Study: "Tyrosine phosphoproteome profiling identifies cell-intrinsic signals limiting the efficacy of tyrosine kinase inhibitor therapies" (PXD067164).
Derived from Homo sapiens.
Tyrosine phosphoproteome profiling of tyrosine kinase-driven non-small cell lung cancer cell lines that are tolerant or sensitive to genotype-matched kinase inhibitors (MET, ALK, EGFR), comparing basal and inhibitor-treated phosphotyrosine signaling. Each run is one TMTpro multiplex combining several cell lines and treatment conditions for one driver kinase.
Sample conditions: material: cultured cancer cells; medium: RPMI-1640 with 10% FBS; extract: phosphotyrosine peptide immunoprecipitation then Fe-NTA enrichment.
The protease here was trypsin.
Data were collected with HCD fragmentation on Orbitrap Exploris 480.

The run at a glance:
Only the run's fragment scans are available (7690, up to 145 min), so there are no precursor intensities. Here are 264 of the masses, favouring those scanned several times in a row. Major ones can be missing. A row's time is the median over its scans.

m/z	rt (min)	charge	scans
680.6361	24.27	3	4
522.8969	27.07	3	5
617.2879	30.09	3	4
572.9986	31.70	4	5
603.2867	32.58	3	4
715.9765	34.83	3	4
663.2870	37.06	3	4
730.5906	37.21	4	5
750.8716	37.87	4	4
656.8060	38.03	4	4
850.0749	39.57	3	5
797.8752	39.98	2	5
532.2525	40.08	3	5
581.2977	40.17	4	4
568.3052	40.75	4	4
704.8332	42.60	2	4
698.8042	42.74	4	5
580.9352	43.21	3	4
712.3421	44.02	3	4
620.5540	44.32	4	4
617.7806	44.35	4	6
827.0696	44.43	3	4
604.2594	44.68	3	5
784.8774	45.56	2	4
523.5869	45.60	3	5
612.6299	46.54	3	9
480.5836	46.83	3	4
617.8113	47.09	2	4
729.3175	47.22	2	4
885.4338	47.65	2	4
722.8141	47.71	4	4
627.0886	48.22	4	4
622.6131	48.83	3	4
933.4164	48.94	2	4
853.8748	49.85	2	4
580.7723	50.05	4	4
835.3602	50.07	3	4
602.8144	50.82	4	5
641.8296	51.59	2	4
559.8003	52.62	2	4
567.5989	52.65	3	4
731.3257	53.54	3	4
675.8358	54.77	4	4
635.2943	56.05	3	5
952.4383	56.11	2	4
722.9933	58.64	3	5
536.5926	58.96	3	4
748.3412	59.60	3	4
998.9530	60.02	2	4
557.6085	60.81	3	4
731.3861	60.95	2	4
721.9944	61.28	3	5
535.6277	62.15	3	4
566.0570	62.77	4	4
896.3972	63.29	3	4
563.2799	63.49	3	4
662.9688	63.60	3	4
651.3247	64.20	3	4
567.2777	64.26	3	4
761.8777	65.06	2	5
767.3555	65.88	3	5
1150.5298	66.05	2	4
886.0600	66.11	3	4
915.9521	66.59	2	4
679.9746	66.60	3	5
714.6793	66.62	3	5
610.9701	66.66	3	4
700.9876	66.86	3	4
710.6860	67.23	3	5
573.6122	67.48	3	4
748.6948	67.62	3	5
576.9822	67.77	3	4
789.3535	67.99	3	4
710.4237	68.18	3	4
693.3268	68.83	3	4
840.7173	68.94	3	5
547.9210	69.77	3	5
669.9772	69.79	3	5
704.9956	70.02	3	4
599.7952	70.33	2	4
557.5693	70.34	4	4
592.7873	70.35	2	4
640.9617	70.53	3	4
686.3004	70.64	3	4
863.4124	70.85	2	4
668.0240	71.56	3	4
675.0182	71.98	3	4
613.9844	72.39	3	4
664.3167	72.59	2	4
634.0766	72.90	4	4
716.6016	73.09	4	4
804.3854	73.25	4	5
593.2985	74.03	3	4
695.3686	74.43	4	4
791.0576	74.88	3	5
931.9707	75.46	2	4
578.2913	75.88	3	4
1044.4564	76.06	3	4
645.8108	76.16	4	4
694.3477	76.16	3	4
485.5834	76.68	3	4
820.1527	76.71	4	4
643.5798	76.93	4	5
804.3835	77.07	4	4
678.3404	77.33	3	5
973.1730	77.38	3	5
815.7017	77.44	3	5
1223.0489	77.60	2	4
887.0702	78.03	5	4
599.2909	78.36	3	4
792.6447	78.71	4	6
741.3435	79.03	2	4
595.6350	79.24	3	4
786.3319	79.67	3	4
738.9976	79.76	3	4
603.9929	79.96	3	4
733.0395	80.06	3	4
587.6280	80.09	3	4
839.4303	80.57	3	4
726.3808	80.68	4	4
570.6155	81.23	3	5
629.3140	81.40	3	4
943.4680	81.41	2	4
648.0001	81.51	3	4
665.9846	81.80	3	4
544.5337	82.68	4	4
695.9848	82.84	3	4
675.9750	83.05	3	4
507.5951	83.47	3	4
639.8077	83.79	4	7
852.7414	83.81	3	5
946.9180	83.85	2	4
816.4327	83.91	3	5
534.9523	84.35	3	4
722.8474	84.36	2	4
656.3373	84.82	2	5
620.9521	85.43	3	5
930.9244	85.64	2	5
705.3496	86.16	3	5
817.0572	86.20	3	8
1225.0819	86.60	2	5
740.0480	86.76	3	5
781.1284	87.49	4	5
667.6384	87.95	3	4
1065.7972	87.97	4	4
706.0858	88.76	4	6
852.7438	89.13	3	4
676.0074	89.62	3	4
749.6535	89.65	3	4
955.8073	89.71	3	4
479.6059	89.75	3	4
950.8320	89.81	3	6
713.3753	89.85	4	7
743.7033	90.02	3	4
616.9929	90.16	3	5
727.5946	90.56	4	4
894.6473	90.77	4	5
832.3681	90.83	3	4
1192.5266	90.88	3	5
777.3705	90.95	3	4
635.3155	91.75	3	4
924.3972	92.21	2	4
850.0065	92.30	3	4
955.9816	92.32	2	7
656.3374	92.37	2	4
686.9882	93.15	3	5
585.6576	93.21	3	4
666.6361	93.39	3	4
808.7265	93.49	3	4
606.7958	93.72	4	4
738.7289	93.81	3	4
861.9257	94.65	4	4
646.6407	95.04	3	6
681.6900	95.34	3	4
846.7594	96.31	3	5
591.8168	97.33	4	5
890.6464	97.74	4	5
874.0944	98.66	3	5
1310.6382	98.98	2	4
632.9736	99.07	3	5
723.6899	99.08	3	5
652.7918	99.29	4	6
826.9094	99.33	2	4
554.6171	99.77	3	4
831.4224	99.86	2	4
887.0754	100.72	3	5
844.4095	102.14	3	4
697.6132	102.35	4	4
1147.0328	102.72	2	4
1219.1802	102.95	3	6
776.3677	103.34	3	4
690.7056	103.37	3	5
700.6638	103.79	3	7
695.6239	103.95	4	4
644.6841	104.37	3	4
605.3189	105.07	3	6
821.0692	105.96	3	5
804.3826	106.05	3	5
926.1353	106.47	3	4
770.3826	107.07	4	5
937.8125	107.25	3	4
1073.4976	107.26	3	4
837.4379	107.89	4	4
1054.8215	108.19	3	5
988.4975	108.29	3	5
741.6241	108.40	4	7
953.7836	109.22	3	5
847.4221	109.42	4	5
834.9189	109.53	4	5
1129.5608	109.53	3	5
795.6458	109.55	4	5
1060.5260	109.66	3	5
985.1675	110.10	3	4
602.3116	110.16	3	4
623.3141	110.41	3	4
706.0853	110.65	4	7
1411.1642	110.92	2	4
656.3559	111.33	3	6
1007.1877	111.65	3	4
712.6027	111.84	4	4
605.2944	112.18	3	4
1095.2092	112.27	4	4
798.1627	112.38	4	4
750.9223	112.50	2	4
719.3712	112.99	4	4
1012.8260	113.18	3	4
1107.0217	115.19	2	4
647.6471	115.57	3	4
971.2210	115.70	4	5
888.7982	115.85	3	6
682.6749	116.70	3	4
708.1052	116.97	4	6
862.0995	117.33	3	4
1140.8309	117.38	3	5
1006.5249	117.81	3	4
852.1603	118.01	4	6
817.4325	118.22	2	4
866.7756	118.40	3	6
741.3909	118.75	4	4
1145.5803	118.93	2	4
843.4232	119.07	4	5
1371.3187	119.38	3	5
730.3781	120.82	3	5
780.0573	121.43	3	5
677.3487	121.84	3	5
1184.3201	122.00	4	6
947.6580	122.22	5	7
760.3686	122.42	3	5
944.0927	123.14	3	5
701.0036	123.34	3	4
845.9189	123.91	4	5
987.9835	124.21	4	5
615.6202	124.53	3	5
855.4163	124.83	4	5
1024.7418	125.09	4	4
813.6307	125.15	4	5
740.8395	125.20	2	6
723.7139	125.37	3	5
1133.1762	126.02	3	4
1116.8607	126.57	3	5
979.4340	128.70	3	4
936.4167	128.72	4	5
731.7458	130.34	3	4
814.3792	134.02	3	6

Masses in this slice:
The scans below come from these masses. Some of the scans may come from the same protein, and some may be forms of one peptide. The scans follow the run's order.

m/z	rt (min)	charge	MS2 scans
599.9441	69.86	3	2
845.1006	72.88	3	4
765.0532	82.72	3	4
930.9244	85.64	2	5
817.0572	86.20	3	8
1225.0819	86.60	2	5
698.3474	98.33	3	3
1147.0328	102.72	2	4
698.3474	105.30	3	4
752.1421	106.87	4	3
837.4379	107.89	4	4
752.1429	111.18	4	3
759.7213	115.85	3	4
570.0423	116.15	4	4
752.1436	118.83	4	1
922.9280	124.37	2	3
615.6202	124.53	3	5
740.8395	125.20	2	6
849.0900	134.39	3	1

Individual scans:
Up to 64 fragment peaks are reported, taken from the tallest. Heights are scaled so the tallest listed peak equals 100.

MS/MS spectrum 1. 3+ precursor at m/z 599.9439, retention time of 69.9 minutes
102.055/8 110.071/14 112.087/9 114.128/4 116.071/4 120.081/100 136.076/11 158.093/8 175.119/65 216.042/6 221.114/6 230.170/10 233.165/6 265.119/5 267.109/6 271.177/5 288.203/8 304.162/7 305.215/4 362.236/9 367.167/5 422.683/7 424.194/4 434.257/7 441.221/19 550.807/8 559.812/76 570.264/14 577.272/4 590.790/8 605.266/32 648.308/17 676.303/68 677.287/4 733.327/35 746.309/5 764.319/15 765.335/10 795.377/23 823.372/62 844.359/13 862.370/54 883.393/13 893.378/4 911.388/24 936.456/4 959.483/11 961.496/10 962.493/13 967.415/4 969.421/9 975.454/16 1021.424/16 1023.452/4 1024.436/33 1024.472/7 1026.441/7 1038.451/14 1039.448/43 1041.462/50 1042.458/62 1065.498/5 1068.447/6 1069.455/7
Best match: [+304.2071]-GY[+79.9663]AFIEYEHER
Confidence: 99%
Peak labels: 102.055 = E immonium, 110.071 = H immonium, 112.087 = R-NH3 immonium, 120.081 = F immonium, 136.076 = Y immonium, 158.093 = y1-NH3, 175.119 = y1, 216.042 = Y(ph) immonium, 221.114 = y3^2+, 267.109 = int(EH), 304.162 = y2, 305.215 = whole tag, 362.236 = b1, 367.167 = y5^2+, 422.683 = y6-H2O^2+, 424.194 = y3-NH3, 441.221 = y3, 570.264 = y4, 577.272 = a2, 605.266 = b2, 648.308 = a3, 676.303 = b3, 733.327 = y5, 795.377 = a4, 823.372 = b4, 844.359 = y6-H2O, 862.370 = y6, 936.456 = b5, 975.454 = y7, 1065.498 = b6

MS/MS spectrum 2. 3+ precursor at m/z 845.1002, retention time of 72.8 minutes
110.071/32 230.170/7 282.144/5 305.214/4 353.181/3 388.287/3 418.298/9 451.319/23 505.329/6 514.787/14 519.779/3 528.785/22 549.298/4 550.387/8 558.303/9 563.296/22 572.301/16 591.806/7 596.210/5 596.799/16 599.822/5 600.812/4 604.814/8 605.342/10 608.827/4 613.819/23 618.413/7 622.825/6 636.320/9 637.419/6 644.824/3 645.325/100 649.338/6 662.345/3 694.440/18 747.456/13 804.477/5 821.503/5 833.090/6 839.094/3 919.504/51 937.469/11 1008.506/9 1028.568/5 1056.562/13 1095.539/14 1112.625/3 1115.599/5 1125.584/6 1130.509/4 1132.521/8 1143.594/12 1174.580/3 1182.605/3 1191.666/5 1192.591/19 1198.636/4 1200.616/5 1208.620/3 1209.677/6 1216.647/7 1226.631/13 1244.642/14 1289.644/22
Best match: [+304.2071]-LSLEGDHSTPPSAY[+79.9663]GSVK[+304.2071]
Confidence: 99%
Peak labels: 110.071 = H immonium, 282.144 = int(PPS), 305.214 = whole tag, 353.181 = int(PPSA), 418.298 = b1, 451.319 = y1, 505.329 = b2, 519.779 = b7-H2O^2+, 528.785 = b7^2+, 550.387 = y2, 563.296 = b8-H2O^2+, 572.301 = b8^2+, 596.210 = int(PPSAY[+79.9663]), 596.799 = y8^2+, 613.819 = b9-H2O^2+, 618.413 = b3, 622.825 = b9^2+, 636.320 = y9-H2O^2+, 637.419 = y3, 645.325 = y9^2+, 662.345 = b10-H2O^2+, 694.440 = y4, 747.456 = b4, 804.477 = b5, 839.094 = parent-H2O^3+, 919.504 = b6, 937.469 = y5, 1008.506 = y6, 1028.568 = a7, 1056.562 = b7, 1095.539 = y7, 1115.599 = a8, 1125.584 = b8-H2O, 1143.594 = b8, 1174.580 = y8-H2O, 1192.591 = y8, 1216.647 = a9, 1226.631 = b9-H2O, 1244.642 = b9, 1289.644 = y9

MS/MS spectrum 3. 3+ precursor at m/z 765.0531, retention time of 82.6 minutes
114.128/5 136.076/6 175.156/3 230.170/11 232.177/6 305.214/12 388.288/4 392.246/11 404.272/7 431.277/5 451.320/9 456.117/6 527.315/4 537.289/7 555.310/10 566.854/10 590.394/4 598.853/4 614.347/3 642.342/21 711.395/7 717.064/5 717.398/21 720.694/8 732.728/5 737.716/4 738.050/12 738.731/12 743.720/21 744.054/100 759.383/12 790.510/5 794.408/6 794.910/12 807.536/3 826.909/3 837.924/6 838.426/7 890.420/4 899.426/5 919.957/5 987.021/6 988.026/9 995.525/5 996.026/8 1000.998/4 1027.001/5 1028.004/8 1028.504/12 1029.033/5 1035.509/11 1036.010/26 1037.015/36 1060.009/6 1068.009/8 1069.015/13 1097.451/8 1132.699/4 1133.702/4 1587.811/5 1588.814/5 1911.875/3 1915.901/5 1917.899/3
Best match: [+304.2071]-SYSPY[+79.9663]DM[+15.9949]LESIRK[+304.2071]
Confidence: 99%
Peak labels: 136.076 = Y immonium, 305.214 = whole tag, 392.246 = b1, 404.272 = y4^2+, 451.320 = y1, 527.315 = a2, 555.310 = b2, 566.854 = y7-CH4SO^2+, 590.394 = y2-NH3, 598.853 = y7^2+, 614.347 = a3, 642.342 = b3, 743.720 = parent-CH4SO^3+, 759.383 = parent-NH3^3+, 790.510 = y4-NH3, 807.536 = y4, 1097.451 = b6, 1132.699 = y7-CH4SO, 1133.702 = y7-CH4SO isotope, 1587.811 = y10-CH4SO, 1588.814 = y10-CH4SO isotope

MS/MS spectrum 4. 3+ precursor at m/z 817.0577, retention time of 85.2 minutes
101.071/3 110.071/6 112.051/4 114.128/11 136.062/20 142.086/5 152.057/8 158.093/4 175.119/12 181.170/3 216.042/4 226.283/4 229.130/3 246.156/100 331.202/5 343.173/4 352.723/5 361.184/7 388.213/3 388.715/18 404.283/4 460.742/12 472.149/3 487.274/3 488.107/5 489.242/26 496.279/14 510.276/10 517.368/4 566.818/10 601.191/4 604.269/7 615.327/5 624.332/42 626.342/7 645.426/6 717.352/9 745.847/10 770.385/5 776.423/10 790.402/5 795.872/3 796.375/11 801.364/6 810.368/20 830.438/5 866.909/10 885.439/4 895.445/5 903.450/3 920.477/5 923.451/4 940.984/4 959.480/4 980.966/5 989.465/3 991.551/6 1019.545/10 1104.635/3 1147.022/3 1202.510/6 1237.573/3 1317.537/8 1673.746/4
Best match: [+304.2071]-RAEDGSVIDY[+79.9663]ELIDQDAR
Confidence: 99%
Peak labels: 101.071 = Q immonium, 158.093 = y1-NH3, 175.119 = y1, 216.042 = Y(ph) immonium, 229.130 = y2-NH3, 246.156 = y2, 331.202 = b3^2+, 343.173 = y3-H2O, 361.184 = y3, 388.715 = b4^2+, 460.742 = b6^2+, 472.149 = int(IDY[+79.9663]), 488.107 = int(DY[+79.9663]E), 489.242 = y4, 510.276 = b7^2+, 566.818 = b8^2+, 601.191 = int(IDY[+79.9663]E), 604.269 = y5, 615.327 = b9-H2O^2+, 624.332 = b9^2+, 717.352 = y6, 745.847 = b10^2+, 776.423 = b4, 801.364 = b11-H2O^2+, 810.368 = b11^2+, 830.438 = y7, 866.909 = b12^2+, 903.450 = b6-NH3, 920.477 = b6, 923.451 = b13^2+, 959.480 = y8, 980.966 = b14^2+, 991.551 = a7, 1019.545 = b7, 1202.510 = y9, 1317.537 = y10, 1673.746 = y14

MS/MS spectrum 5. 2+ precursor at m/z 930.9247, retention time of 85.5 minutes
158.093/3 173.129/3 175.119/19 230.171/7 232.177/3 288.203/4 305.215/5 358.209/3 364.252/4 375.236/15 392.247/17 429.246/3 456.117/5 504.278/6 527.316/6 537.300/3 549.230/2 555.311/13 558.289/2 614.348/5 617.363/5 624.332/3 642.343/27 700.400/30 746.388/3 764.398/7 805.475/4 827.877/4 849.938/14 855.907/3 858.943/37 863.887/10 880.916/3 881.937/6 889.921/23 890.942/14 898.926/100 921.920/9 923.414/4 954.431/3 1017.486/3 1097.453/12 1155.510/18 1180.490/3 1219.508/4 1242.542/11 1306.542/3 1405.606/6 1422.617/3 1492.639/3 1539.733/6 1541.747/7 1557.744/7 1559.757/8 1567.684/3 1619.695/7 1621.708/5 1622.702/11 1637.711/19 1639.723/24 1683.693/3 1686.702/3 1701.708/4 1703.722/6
Relative to scan 3, this peptide measures about 432.30 Da lighter. The peaks in common include scan 3's b1, b2, b3 and b6. Shifted by that mass: that scan's y4 to 375.236 (y3 here).
Best match: [+304.2071]-SYSPY[+79.9663]DM[+15.9949]LESIR
Confidence: 99%
Peak labels: 158.093 = y1-NH3, 175.119 = y1, 288.203 = y2, 305.215 = whole tag, 358.209 = y3-NH3, 364.252 = a1, 375.236 = y3, 392.247 = b1, 456.117 = int(PY[+79.9663]D), 504.278 = y4, 527.316 = a2, 537.300 = b2-H2O, 555.311 = b2, 614.348 = a3, 617.363 = y5, 624.332 = b3-H2O, 642.343 = b3, 700.400 = y6-CH4SO, 746.388 = y6-H2O, 764.398 = y6, 881.937 = parent-H3PO4^2+, 898.926 = parent-CH4SO^2+, 921.920 = parent-H2O^2+, 1097.453 = b6, 1155.510 = y9-CH4SO, 1180.490 = b7-CH4SO, 1219.508 = y9, 1242.542 = y10-CH4SO, 1306.542 = y10, 1405.606 = y11-CH4SO, 1422.617 = b9-CH4SO

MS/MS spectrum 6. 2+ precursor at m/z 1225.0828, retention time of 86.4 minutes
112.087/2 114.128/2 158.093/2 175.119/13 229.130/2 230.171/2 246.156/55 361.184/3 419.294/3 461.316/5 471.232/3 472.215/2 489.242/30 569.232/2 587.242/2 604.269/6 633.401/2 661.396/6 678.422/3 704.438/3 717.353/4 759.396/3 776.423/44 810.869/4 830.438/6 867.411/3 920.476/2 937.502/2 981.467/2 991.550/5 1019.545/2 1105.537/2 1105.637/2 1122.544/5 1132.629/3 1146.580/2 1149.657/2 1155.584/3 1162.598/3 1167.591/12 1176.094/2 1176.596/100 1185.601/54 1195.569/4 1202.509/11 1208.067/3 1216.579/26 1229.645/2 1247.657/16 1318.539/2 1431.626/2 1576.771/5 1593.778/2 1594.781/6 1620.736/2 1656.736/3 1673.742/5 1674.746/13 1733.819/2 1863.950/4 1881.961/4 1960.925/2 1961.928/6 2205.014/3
Same neutral mass as scan 4, at another charge. Recurring here: scan 4's y2, y3, y4, y5, y6, y7, y9 and y14.
Best match: [+304.2071]-RAEDGSVIDY[+79.9663]ELIDQDAR
Confidence: 99%
Peak labels: 112.087 = R-NH3 immonium, 158.093 = y1-NH3, 175.119 = y1, 229.130 = y2-NH3, 246.156 = y2, 361.184 = y3, 461.316 = b1, 471.232 = y4-H2O, 472.215 = y4-NH3, 489.242 = y4, 587.242 = y5-NH3, 604.269 = y5, 633.401 = a3, 661.396 = b3, 717.353 = y6, 759.396 = b4-NH3, 776.423 = b4, 830.438 = y7, 920.476 = b6, 991.550 = a7, 1019.545 = b7, 1132.629 = b8, 1176.094 = parent-H3PO4^2+, 1202.509 = y9, 1216.579 = parent-NH3^2+, 1229.645 = b9-H2O, 1247.657 = b9, 1673.742 = y14, 1960.925 = b14

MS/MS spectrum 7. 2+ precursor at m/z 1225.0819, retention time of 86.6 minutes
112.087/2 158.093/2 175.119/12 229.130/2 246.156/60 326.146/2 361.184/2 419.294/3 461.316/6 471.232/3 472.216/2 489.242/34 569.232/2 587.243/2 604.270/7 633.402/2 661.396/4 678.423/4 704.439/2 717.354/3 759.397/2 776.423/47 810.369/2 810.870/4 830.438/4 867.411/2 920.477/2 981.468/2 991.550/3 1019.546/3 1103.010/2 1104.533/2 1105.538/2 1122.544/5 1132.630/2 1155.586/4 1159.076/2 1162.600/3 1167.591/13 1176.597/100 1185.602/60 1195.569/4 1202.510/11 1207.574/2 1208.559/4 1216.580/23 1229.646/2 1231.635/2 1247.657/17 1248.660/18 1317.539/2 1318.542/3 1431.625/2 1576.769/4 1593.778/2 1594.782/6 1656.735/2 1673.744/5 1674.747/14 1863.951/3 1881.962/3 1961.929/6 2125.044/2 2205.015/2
The same precursor as scan 6 and at about the same time. Shared peaks include that scan's y2, y3, y4, y5, y6, y7, y9 and y14.
Best match: [+304.2071]-RAEDGSVIDY[+79.9663]ELIDQDAR
Confidence: 99%
Peak labels: 112.087 = R-NH3 immonium, 158.093 = y1-NH3, 175.119 = y1, 229.130 = y2-NH3, 246.156 = y2, 361.184 = y3, 461.316 = b1, 471.232 = y4-H2O, 472.216 = y4-NH3, 489.242 = y4, 587.243 = y5-NH3, 604.270 = y5, 633.402 = a3, 661.396 = b3, 717.354 = y6, 759.397 = b4-NH3, 776.423 = b4, 810.369 = b11^2+, 810.870 = b11^2+ isotope, 830.438 = y7, 920.477 = b6, 991.550 = a7, 1019.546 = b7, 1132.630 = b8, 1202.510 = y9, 1216.580 = parent-NH3^2+, 1229.646 = b9-H2O, 1247.657 = b9, 1248.660 = b9 isotope, 1317.539 = y10, 1318.542 = y10 isotope, 1673.744 = y14

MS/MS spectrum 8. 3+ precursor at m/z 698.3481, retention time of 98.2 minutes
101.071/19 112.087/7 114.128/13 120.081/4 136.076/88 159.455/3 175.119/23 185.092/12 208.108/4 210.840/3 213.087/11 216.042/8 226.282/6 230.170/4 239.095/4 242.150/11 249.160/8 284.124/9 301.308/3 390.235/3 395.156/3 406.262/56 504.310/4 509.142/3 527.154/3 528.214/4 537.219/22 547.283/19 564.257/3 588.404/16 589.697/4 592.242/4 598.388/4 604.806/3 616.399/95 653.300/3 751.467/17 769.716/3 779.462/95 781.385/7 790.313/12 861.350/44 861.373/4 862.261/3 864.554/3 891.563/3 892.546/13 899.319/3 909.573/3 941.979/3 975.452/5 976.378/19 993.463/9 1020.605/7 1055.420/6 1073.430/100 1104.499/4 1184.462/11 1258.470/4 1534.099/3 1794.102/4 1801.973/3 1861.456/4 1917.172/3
Best match: [+304.2071]-TPLYLQPDAY[+79.9663]GSLDR
Confidence: 99%
Peak labels: 101.071 = Q immonium, 112.087 = R-NH3 immonium, 136.076 = Y immonium, 175.119 = y1, 185.092 = int(PD-CO), 213.087 = int(PD), 216.042 = Y(ph) immonium, 242.150 = int(LQ), 284.124 = int(PDA), 406.262 = b1, 527.154 = int(PDAY[+79.9663]), 528.214 = y9-H2O^2+, 537.219 = y9^2+, 547.283 = y5, 588.404 = a3, 592.242 = y10-H2O^2+, 598.388 = b3-H2O, 616.399 = b3, 751.467 = a4, 779.462 = b4, 790.313 = y6, 861.350 = y7, 864.554 = a5, 892.546 = b5, 976.378 = y8, 1020.605 = b6, 1055.420 = y9-H2O, 1073.430 = y9, 1184.462 = y10-NH3

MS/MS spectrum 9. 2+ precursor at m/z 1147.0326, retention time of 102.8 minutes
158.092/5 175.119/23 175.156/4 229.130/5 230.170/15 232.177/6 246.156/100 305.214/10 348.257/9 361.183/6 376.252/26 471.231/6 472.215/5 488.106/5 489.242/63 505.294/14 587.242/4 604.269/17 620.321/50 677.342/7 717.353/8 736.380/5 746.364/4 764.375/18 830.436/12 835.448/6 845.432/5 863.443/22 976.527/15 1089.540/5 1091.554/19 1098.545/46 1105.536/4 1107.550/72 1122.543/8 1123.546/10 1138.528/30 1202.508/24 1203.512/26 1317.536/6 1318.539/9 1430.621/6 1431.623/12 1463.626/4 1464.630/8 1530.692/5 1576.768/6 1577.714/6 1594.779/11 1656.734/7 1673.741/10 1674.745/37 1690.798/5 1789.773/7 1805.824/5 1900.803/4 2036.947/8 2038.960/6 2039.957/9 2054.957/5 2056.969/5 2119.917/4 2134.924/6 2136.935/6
Against scan 7, this peptide measures about 156.10 Da lighter. The peaks in common include scan 7's y3, y4, y5, y6, y7, y9, y10 and y14. Moved by the same mass: that scan's b3 to 505.294 (b2 here), b4 to 620.321 (b3 here), b6 to 764.375 (b5 here), b7 to 863.443 (b6 here), b8 to 976.527 (b7 here).
Best match: [+304.2071]-AEDGSVIDY[+79.9663]ELIDQDAR
Confidence: 99%
Peak labels: 158.092 = y1-NH3, 175.119 = y1, 229.130 = y2-NH3, 246.156 = y2, 305.214 = whole tag, 348.257 = a1, 361.183 = y3, 376.252 = b1, 471.231 = y4-H2O, 472.215 = y4-NH3, 488.106 = int(DY[+79.9663]E), 489.242 = y4, 505.294 = b2, 587.242 = y5-NH3, 604.269 = y5, 620.321 = b3, 677.342 = b4, 717.353 = y6, 736.380 = a5, 746.364 = b5-H2O, 764.375 = b5, 830.436 = y7, 835.448 = a6, 845.432 = b6-H2O, 863.443 = b6, 976.527 = b7, 1091.554 = b8, 1138.528 = parent-NH3^2+, 1202.508 = y9, 1203.512 = y9 isotope, 1317.536 = y10, 1318.539 = y10 isotope, 1430.621 = y11, 1463.626 = b10, 1673.741 = y14

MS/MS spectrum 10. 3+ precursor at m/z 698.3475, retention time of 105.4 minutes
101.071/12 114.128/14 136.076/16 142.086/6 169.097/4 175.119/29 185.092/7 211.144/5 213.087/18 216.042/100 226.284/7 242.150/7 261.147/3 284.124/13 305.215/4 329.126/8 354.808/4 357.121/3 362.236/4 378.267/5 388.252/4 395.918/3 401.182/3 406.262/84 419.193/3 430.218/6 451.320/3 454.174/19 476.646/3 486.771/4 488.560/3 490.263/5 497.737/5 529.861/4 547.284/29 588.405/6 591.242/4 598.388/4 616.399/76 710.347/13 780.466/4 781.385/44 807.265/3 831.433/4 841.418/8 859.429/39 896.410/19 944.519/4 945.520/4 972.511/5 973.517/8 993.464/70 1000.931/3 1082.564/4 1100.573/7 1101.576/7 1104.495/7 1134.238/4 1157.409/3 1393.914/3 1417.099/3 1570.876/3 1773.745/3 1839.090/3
The same precursor as scan 8, but 7 min later. A modification may sit on another residue here, which would move the fragments between the two sites. The peaks in common include scan 8's b1, b3, y1 and y5.
Best match: [+304.2071]-TPLY[+79.9663]LQPDAYGSLDR
Confidence: 99%
Peak labels: 101.071 = Q immonium, 136.076 = Y immonium, 175.119 = y1, 185.092 = int(PD-CO), 211.144 = int(PL), 213.087 = int(PD), 216.042 = Y(ph) immonium, 242.150 = int(LQ), 284.124 = int(PDA), 305.215 = whole tag, 329.126 = int(LY[+79.9663]-CO), 357.121 = int(LY[+79.9663]), 378.267 = a1, 406.262 = b1, 454.174 = int(PLY[+79.9663]), 490.263 = y4, 547.284 = y5, 588.405 = a3, 591.242 = int(PDAYGS), 598.388 = b3-H2O, 616.399 = b3, 710.347 = y6, 781.385 = y7, 831.433 = a4, 841.418 = b4-H2O, 859.429 = b4, 896.410 = y8, 944.519 = a5, 945.520 = a5 isotope, 972.511 = b5, 993.464 = y9, 1082.564 = b6-H2O, 1100.573 = b6, 1101.576 = b6 isotope, 1104.495 = y10-NH3

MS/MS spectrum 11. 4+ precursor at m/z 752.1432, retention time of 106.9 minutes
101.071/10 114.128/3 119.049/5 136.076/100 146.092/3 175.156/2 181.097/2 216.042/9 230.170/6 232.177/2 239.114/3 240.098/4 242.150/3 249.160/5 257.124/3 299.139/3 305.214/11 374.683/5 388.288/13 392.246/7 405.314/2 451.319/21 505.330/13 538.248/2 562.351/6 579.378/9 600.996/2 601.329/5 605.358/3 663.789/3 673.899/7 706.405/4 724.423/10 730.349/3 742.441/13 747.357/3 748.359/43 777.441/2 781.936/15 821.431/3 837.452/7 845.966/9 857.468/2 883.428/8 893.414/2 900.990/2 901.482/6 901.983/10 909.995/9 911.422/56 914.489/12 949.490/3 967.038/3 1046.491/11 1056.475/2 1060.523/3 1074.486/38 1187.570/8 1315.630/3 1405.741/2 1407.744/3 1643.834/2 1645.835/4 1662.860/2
Best match: [+304.2071]-SLY[+79.9663]YYIQQDTK[+304.2071]GDYQK[+304.2071]
Confidence: 99%
Peak labels: 101.071 = Q immonium, 136.076 = Y immonium, 216.042 = Y(ph) immonium, 242.150 = int(IQ), 257.124 = int(QQ), 305.214 = whole tag, 392.246 = b1, 451.319 = y1, 505.330 = b2, 562.351 = y2-NH3, 579.378 = y2, 605.358 = int(K[+304.2071]GD), 673.899 = y6^2+, 706.405 = int(DTK[+304.2071]G), 724.423 = y7^2+, 730.349 = b3-H2O, 742.441 = y3, 748.359 = b3, 777.441 = int(QDTK[+304.2071]), 781.936 = y8^2+, 837.452 = y9-NH3^2+, 845.966 = y9^2+, 857.468 = y4, 883.428 = a4, 893.414 = b4-H2O, 900.990 = y10-H2O^2+, 901.482 = y10-NH3^2+, 901.983 = y10-NH3^2+ isotope, 909.995 = y10^2+, 911.422 = b4, 914.489 = y5, 1046.491 = a5, 1056.475 = b5-H2O, 1074.486 = b5, 1187.570 = b6, 1315.630 = b7

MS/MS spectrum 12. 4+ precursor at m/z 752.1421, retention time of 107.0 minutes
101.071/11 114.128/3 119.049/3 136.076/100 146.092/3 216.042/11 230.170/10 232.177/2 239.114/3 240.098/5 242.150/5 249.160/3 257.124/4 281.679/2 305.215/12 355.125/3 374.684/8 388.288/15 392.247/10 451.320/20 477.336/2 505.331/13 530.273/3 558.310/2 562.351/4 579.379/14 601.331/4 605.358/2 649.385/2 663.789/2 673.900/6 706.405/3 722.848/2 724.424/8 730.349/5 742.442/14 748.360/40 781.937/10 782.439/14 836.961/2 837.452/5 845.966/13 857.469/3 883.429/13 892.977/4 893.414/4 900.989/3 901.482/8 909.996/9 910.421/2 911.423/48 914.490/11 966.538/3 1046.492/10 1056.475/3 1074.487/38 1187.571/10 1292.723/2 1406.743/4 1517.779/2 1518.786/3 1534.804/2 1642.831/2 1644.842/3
Same precursor as scan 11 and at about the same time. Shared peaks include scan 11's y3, y4, y5, y6^2+, y7^2+, y8^2+, y9^2+ and y10^2+.
Best match: [+304.2071]-SLY[+79.9663]YYIQQDTK[+304.2071]GDYQK[+304.2071]
Confidence: 99%
Peak labels: 101.071 = Q immonium, 136.076 = Y immonium, 216.042 = Y(ph) immonium, 242.150 = int(IQ), 257.124 = int(QQ), 281.679 = y2-NH3^2+, 305.215 = whole tag, 392.247 = b1, 451.320 = y1, 477.336 = a2, 505.331 = b2, 562.351 = y2-NH3, 579.379 = y2, 605.358 = int(K[+304.2071]GD), 649.385 = int(DTK[+304.2071]), 673.900 = y6^2+, 706.405 = int(DTK[+304.2071]G), 724.424 = y7^2+, 730.349 = b3-H2O, 742.442 = y3, 748.360 = b3, 781.937 = y8^2+, 782.439 = y8^2+ isotope, 836.961 = y9-H2O^2+, 837.452 = y9-NH3^2+, 845.966 = y9^2+, 857.469 = y4, 883.429 = a4, 893.414 = b4-H2O, 900.989 = y10-H2O^2+, 901.482 = y10-NH3^2+, 909.996 = y10^2+, 911.423 = b4, 914.490 = y5, 966.538 = y11^2+, 1046.492 = a5, 1056.475 = b5-H2O, 1074.487 = b5, 1187.571 = b6

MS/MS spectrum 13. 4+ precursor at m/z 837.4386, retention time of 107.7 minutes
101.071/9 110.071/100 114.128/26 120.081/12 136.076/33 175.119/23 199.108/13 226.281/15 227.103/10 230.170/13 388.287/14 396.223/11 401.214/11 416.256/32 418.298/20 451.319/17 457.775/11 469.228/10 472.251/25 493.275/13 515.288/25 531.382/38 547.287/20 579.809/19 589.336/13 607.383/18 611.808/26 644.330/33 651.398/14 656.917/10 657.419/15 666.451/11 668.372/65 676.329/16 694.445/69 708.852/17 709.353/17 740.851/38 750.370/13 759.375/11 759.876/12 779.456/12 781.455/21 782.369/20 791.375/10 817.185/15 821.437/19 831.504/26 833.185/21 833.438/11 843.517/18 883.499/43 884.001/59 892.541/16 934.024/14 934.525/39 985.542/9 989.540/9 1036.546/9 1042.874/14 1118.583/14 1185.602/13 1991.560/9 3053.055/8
Best match: [+304.2071]-IIYHM[+15.9949]DEEETPY[+79.9663]LVK[+304.2071]LPVAPER
Confidence: 98%
Peak labels: 110.071 = H immonium, 136.076 = Y immonium, 175.119 = y1, 199.108 = int(TP), 227.103 = int(PE), 401.214 = y3, 416.256 = b4^2+, 418.298 = b1, 472.251 = y4, 531.382 = b2, 547.287 = b6^2+, 589.336 = y12^3+, 607.383 = y8^2+, 611.808 = b7^2+, 656.917 = y9^2+, 657.419 = y9^2+ isotope, 666.451 = a3, 668.372 = y6, 676.329 = b8^2+, 694.445 = b3, 740.851 = b9^2+, 781.455 = y7, 782.369 = b10-H2O^2+, 791.375 = b10^2+, 821.437 = parent-CH4SO^4+, 831.504 = b4, 833.185 = parent-NH3^4+, 833.438 = parent-NH3^4+ isotope, 883.499 = y12^2+, 884.001 = y12^2+ isotope, 934.024 = y13^2+, 985.542 = int(PY[+79.9663]LVK[+304.2071]), 989.540 = y14-H2O^2+, 1118.583 = y16-H2O^2+

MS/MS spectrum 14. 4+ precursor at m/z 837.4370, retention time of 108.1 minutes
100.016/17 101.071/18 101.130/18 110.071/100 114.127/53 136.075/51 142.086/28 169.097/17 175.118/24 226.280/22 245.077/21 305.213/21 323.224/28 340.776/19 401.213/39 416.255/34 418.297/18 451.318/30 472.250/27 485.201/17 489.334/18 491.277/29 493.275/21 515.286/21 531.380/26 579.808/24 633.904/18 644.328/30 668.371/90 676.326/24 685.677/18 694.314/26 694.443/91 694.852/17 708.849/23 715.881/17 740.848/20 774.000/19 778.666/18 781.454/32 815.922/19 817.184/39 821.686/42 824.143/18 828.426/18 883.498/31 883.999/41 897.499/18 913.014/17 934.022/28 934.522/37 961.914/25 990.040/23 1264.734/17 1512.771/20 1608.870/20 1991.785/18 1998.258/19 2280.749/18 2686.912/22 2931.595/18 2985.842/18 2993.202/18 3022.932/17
Same precursor as scan 13 and at about the same time. Shared peaks include that scan's b9^2+, y1, y3, y4, y6, y7, y12^2+ and y13^2+.
Best match: [+304.2071]-IIYHM[+15.9949]DEEETPY[+79.9663]LVK[+304.2071]LPVAPER
Confidence: 99%
Peak labels: 110.071 = H immonium, 136.075 = Y immonium, 175.118 = y1, 305.213 = whole tag, 401.213 = y3, 416.255 = b4^2+, 418.297 = b1, 472.250 = y4, 531.380 = b2, 668.371 = y6, 676.326 = b8^2+, 694.443 = b3, 740.848 = b9^2+, 781.454 = y7, 883.498 = y12^2+, 883.999 = y12^2+ isotope, 934.022 = y13^2+, 934.522 = y13^2+ isotope

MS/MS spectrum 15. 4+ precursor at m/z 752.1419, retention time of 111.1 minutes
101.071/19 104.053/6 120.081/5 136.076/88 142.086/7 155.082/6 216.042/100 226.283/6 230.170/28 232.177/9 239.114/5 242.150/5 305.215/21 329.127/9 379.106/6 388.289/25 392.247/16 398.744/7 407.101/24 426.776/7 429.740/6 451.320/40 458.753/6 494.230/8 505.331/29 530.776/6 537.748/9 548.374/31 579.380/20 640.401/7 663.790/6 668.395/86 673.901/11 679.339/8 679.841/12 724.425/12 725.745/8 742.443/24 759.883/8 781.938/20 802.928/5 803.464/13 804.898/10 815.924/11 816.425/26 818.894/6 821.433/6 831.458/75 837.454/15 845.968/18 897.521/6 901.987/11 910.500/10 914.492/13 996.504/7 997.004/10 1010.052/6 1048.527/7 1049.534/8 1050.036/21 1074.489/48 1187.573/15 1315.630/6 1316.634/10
Same precursor as scan 12, but 4 min later. A modification may sit on another residue here, which would move the fragments between the two sites. Shared peaks include scan 12's y1, y2, y3, y5, y6^2+, y7^2+, y8^2+ and y9^2+.
Best match: [+304.2071]-SLYYY[+79.9663]IQQDTK[+304.2071]GDYQK[+304.2071]
Confidence: 98%
Peak labels: 101.071 = Q immonium, 136.076 = Y immonium, 216.042 = Y(ph) immonium, 242.150 = int(IQ), 305.215 = whole tag, 379.106 = int(YY[+79.9663]-CO), 392.247 = b1, 407.101 = int(YY[+79.9663]), 451.320 = y1, 505.331 = b2, 579.380 = y2, 640.401 = a3, 668.395 = b3, 673.901 = y6^2+, 724.425 = y7^2+, 742.443 = y3, 781.938 = y8^2+, 803.464 = a4, 831.458 = b4, 837.454 = y9-NH3^2+, 845.968 = y9^2+, 914.492 = y5, 1074.489 = b5, 1187.573 = b6, 1315.630 = b7, 1316.634 = b7 isotope

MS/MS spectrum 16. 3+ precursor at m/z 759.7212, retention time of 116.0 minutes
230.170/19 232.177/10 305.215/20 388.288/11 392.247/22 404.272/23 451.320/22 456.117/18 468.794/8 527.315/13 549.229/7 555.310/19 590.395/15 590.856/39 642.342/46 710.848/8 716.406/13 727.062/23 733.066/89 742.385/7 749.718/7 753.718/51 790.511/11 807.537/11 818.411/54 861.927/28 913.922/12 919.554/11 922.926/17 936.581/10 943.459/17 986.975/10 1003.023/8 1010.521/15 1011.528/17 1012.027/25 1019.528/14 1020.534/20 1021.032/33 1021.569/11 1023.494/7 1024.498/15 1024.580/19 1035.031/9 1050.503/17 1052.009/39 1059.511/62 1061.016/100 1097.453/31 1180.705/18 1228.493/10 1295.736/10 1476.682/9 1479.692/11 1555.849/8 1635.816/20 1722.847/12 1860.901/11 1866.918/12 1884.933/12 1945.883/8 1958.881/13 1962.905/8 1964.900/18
Against scan 3, this peptide measures about 16.00 Da lighter. Recurring here: scan 3's b1, b2, b3, b6, y1, y4 and y4^2+. Shifted by that mass, divided by the ion's charge: scan 3's y7^2+ to 590.856.
Best match: [+304.2071]-SYSPY[+79.9663]DMLESIRK[+304.2071]
Confidence: 99%
Peak labels: 305.215 = whole tag, 392.247 = b1, 404.272 = y4^2+, 451.320 = y1, 456.117 = int(PY[+79.9663]D), 468.794 = y5^2+, 527.315 = a2, 555.310 = b2, 590.395 = y2-NH3, 590.856 = y7^2+, 642.342 = b3, 727.062 = parent-H3PO4^3+, 753.718 = parent-H2O^3+, 790.511 = y4-NH3, 807.537 = y4, 818.411 = y10^2+, 861.927 = y11^2+, 913.922 = b12^2+, 919.554 = y5-NH3, 936.581 = y5, 943.459 = y12^2+, 1097.453 = b6, 1180.705 = y7, 1228.493 = b7, 1295.736 = y8, 1635.816 = y10, 1722.847 = y11

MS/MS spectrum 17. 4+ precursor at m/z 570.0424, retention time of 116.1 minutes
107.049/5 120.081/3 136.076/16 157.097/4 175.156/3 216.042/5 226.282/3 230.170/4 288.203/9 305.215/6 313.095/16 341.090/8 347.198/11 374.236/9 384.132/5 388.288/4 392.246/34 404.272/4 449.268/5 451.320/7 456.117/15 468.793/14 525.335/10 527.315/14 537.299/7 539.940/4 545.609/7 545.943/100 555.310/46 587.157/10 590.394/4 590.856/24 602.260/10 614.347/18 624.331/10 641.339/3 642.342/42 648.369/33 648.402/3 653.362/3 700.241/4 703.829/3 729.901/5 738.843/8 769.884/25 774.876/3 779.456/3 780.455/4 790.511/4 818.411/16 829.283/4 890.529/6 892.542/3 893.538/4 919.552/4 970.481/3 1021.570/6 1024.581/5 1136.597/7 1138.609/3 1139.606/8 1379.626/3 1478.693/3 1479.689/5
Same neutral mass as scan 16, in a different charge state and at about the same time. Shared peaks include that scan's b1, b2, b3, y1, y4^2+, y5^2+, y7^2+ and y10^2+.
Best match: [+304.2071]-SYSPY[+79.9663]DMLESIRK[+304.2071]
Confidence: 99%
Peak labels: 136.076 = Y immonium, 216.042 = Y(ph) immonium, 305.215 = whole tag, 313.095 = int(PY[+79.9663]-CO), 341.090 = int(PY[+79.9663]), 392.246 = b1, 404.272 = y4^2+, 451.320 = y1, 456.117 = int(PY[+79.9663]D), 468.793 = y5^2+, 525.335 = y6^2+, 527.315 = a2, 537.299 = b2-H2O, 545.943 = y10^3+, 555.310 = b2, 587.157 = int(PY[+79.9663]DM), 590.394 = y2-NH3, 590.856 = y7^2+, 614.347 = a3, 624.331 = b3-H2O, 642.342 = b3, 648.369 = y8^2+, 700.241 = int(PY[+79.9663]DML), 769.884 = y9^2+, 790.511 = y4-NH3, 818.411 = y10^2+, 829.283 = int(PY[+79.9663]DMLE), 919.552 = y5-NH3

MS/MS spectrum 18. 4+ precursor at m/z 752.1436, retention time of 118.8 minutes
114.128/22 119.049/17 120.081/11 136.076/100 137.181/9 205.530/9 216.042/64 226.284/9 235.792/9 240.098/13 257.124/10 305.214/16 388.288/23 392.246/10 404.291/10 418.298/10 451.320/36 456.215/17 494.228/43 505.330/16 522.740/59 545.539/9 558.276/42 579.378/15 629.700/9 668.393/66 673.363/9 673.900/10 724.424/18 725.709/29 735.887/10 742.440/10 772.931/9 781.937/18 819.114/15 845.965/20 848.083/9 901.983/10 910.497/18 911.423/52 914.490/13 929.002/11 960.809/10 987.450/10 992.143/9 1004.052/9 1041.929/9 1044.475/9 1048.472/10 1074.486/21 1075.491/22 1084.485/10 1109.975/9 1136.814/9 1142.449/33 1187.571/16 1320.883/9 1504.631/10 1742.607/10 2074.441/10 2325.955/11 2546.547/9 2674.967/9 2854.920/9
Same precursor as scan 11, but 12 min later. A modification may sit on another residue here, which would move the fragments between the two sites. The peaks in common include scan 11's y1, y2, y3, y5, y6^2+, y7^2+, y8^2+ and y9^2+.
Best match: [+304.2071]-SLYY[+79.9663]YIQQDTK[+304.2071]GDYQK[+304.2071]
Confidence: 99%
Peak labels: 136.076 = Y immonium, 216.042 = Y(ph) immonium, 305.214 = whole tag, 392.246 = b1, 451.320 = y1, 505.330 = b2, 579.378 = y2, 668.393 = b3, 673.900 = y6^2+, 724.424 = y7^2+, 742.440 = y3, 772.931 = y8-H2O^2+, 781.937 = y8^2+, 845.965 = y9^2+, 911.423 = b4, 914.490 = y5, 1074.486 = b5, 1075.491 = b5 isotope, 1187.571 = b6

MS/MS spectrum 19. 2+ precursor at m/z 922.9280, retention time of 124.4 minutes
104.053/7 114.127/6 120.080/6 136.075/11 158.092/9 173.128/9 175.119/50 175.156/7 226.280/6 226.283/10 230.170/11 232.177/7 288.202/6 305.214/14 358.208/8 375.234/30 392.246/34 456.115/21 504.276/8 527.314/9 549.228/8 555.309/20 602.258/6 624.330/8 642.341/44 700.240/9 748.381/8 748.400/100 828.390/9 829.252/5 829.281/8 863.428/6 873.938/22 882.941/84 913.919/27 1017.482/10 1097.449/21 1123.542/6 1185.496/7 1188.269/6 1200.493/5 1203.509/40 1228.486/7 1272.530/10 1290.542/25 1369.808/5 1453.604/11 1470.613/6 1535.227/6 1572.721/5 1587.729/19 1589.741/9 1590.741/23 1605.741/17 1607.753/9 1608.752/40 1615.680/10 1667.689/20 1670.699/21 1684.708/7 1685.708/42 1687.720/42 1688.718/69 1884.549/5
Compared with scan 5, this peptide measures about 15.99 Da lighter. Recurring here: scan 5's b1, b2, b3, b6, y1, y2, y3 and y4. Shifted by that mass: that scan's y6 to 748.400, y9 to 1203.509, y10 to 1290.542.
Best match: [+304.2071]-SYSPY[+79.9663]DMLESIR
Confidence: 99%
Peak labels: 104.053 = M immonium, 136.075 = Y immonium, 158.092 = y1-NH3, 175.119 = y1, 288.202 = y2, 305.214 = whole tag, 358.208 = y3-NH3, 375.234 = y3, 392.246 = b1, 456.115 = int(PY[+79.9663]D), 504.276 = y4, 527.314 = a2, 555.309 = b2, 602.258 = y9^2+, 624.330 = b3-H2O, 642.341 = b3, 700.240 = int(PY[+79.9663]DML), 748.400 = y6, 829.281 = int(PY[+79.9663]DMLE), 863.428 = y7, 873.938 = parent-H3PO4^2+, 913.919 = parent-H2O^2+, 1097.449 = b6, 1185.496 = y9-H2O, 1200.493 = a7, 1203.509 = y9, 1228.486 = b7, 1272.530 = y10-H2O, 1290.542 = y10, 1453.604 = y11, 1470.613 = b9

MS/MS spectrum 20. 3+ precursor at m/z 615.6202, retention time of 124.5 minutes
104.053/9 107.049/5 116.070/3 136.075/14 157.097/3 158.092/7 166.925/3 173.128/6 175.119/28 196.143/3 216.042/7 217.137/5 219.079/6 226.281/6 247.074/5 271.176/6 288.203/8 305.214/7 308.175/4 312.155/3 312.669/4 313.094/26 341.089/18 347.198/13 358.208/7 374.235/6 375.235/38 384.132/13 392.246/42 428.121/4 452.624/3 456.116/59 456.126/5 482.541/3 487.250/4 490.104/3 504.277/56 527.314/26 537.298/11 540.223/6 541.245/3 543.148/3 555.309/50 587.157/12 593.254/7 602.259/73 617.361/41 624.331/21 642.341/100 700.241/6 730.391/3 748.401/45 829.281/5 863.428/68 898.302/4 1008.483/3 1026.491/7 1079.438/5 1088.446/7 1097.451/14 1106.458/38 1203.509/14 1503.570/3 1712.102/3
The same neutral mass as scan 19, in a different charge state and at about the same time. The peaks in common include that scan's y1, y2, y3, y4, y6, y7, y9 and y9^2+.
Best match: [+304.2071]-SYSPY[+79.9663]DMLESIR
Confidence: 99%
Peak labels: 104.053 = M immonium, 136.075 = Y immonium, 158.092 = y1-NH3, 175.119 = y1, 216.042 = Y(ph) immonium, 219.079 = int(DM-CO), 247.074 = int(DM), 271.176 = y2-NH3, 288.203 = y2, 305.214 = whole tag, 313.094 = int(PY[+79.9663]-CO), 341.089 = int(PY[+79.9663]), 358.208 = y3-NH3, 375.235 = y3, 392.246 = b1, 428.121 = int(SPY[+79.9663]), 456.116 = int(PY[+79.9663]D), 487.250 = y4-NH3, 490.104 = int(Y[+79.9663]DM), 504.277 = y4, 527.314 = a2, 537.298 = b2-H2O, 543.148 = int(SPY[+79.9663]D), 555.309 = b2, 587.157 = int(PY[+79.9663]DM), 593.254 = y9-H2O^2+, 602.259 = y9^2+, 617.361 = y5, 624.331 = b3-H2O, 642.341 = b3, 700.241 = int(PY[+79.9663]DML), 730.391 = y6-H2O, 748.401 = y6, 829.281 = int(PY[+79.9663]DMLE), 863.428 = y7, 1079.438 = b6-H2O, 1088.446 = y8-H2O, 1097.451 = b6, 1106.458 = y8, 1203.509 = y9

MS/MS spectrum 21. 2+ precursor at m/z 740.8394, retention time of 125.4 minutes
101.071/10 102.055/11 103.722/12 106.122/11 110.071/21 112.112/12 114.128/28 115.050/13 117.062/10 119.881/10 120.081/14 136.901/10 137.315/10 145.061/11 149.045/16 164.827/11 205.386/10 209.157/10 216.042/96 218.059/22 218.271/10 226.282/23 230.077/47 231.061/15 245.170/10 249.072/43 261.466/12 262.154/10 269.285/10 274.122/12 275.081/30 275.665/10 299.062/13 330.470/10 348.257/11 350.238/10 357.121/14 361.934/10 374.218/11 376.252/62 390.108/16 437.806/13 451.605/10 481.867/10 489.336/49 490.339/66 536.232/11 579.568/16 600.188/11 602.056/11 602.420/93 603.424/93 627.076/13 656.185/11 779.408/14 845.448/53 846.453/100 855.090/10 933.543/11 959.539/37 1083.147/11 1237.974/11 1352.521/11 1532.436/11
Best match: [+304.2071]-ALLY[+79.9663]LC[+57.0215]GGDD
Confidence: 99%
Peak labels: 216.042 = Y(ph) immonium, 230.077 = int(GGD), 231.061 = y2-H2O, 249.072 = y2, 275.081 = int(C[+57.0215]GG), 348.257 = a1, 376.252 = b1, 390.108 = int(C[+57.0215]GGD), 489.336 = b2, 602.420 = b3, 845.448 = b4

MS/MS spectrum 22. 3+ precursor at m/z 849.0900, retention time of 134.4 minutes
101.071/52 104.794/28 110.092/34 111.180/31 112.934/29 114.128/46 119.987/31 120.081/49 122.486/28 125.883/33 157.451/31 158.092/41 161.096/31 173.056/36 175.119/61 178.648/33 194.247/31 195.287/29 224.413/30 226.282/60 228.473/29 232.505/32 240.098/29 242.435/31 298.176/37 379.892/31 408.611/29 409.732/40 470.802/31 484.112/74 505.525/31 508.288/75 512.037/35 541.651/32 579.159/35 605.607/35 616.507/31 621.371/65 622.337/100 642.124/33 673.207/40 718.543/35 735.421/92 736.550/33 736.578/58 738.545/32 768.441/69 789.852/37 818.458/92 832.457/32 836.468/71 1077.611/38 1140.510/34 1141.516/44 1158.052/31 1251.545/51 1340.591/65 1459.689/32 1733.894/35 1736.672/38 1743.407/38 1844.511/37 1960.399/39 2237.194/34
Best match: [+304.2071]-ESTITLQQAEY[+79.9663]EFLSFVR
Confidence: 99%
Peak labels: 101.071 = Q immonium, 120.081 = F immonium, 158.092 = y1-NH3, 175.119 = y1, 508.288 = y4, 621.371 = y5, 622.337 = b3, 735.421 = b4, 768.441 = y6, 789.852 = y12-H2O^2+, 818.458 = b5-H2O, 836.468 = b5, 1077.611 = b7, 1140.510 = y8, 1141.516 = y8 isotope, 1251.545 = y9-H2O, 1340.591 = y10

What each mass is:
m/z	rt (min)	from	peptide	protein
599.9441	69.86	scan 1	[+304.2071]-GY[+79.9663]AFIEYEHER	SNRNP70
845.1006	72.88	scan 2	[+304.2071]-LSLEGDHSTPPSAY[+79.9663]GSVK[+304.2071]	ANXA2 (or a close relative)
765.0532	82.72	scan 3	[+304.2071]-SYSPY[+79.9663]DM[+15.9949]LESIRK[+304.2071]	ANXA2 (or a close relative)
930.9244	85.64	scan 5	[+304.2071]-SYSPY[+79.9663]DM[+15.9949]LESIR	ANXA2 (or a close relative)
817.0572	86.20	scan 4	[+304.2071]-RAEDGSVIDY[+79.9663]ELIDQDAR	ANXA2
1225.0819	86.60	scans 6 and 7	[+304.2071]-RAEDGSVIDY[+79.9663]ELIDQDAR	ANXA2
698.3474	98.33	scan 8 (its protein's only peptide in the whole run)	[+304.2071]-TPLYLQPDAY[+79.9663]GSLDR	PPP1R13L (rests on one peptide)
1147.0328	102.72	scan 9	[+304.2071]-AEDGSVIDY[+79.9663]ELIDQDAR	ANXA2
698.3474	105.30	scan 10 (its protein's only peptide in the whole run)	[+304.2071]-TPLY[+79.9663]LQPDAYGSLDR	PPP1R13L (rests on one peptide)
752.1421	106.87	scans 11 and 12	[+304.2071]-SLY[+79.9663]YYIQQDTK[+304.2071]GDYQK[+304.2071]	ANXA2 (or a close relative)
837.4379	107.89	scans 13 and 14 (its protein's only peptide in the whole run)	[+304.2071]-IIYHM[+15.9949]DEEETPY[+79.9663]LVK[+304.2071]LPVAPER	DVL1P1 (or a close relative) (rests on one peptide)
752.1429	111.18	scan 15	[+304.2071]-SLYYY[+79.9663]IQQDTK[+304.2071]GDYQK[+304.2071]	ANXA2 (or a close relative)
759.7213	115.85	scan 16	[+304.2071]-SYSPY[+79.9663]DMLESIRK[+304.2071]	ANXA2 (or a close relative)
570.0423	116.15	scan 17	[+304.2071]-SYSPY[+79.9663]DMLESIRK[+304.2071]	ANXA2 (or a close relative)
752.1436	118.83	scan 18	[+304.2071]-SLYY[+79.9663]YIQQDTK[+304.2071]GDYQK[+304.2071]	ANXA2 (or a close relative)
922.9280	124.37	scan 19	[+304.2071]-SYSPY[+79.9663]DMLESIR	ANXA2 (or a close relative)
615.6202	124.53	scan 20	[+304.2071]-SYSPY[+79.9663]DMLESIR	ANXA2 (or a close relative)
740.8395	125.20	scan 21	[+304.2071]-ALLY[+79.9663]LC[+57.0215]GGDD	ANXA2 (or a close relative)
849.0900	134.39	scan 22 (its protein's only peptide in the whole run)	[+304.2071]-ESTITLQQAEY[+79.9663]EFLSFVR	REXO2 (rests on one peptide)

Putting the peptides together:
- Scans 2, 3, 4, 5, 6, 7, 9, 11, 12, 15, 16, 17, 18, 19, 20 and 21: 7 peptides of Annexin A2 (ANXA2, P07355). These scans cover residues 11-28, 179-196, 234-246 and 314-339 of its 339 residues. 5 of the peptides could also come from a close relative.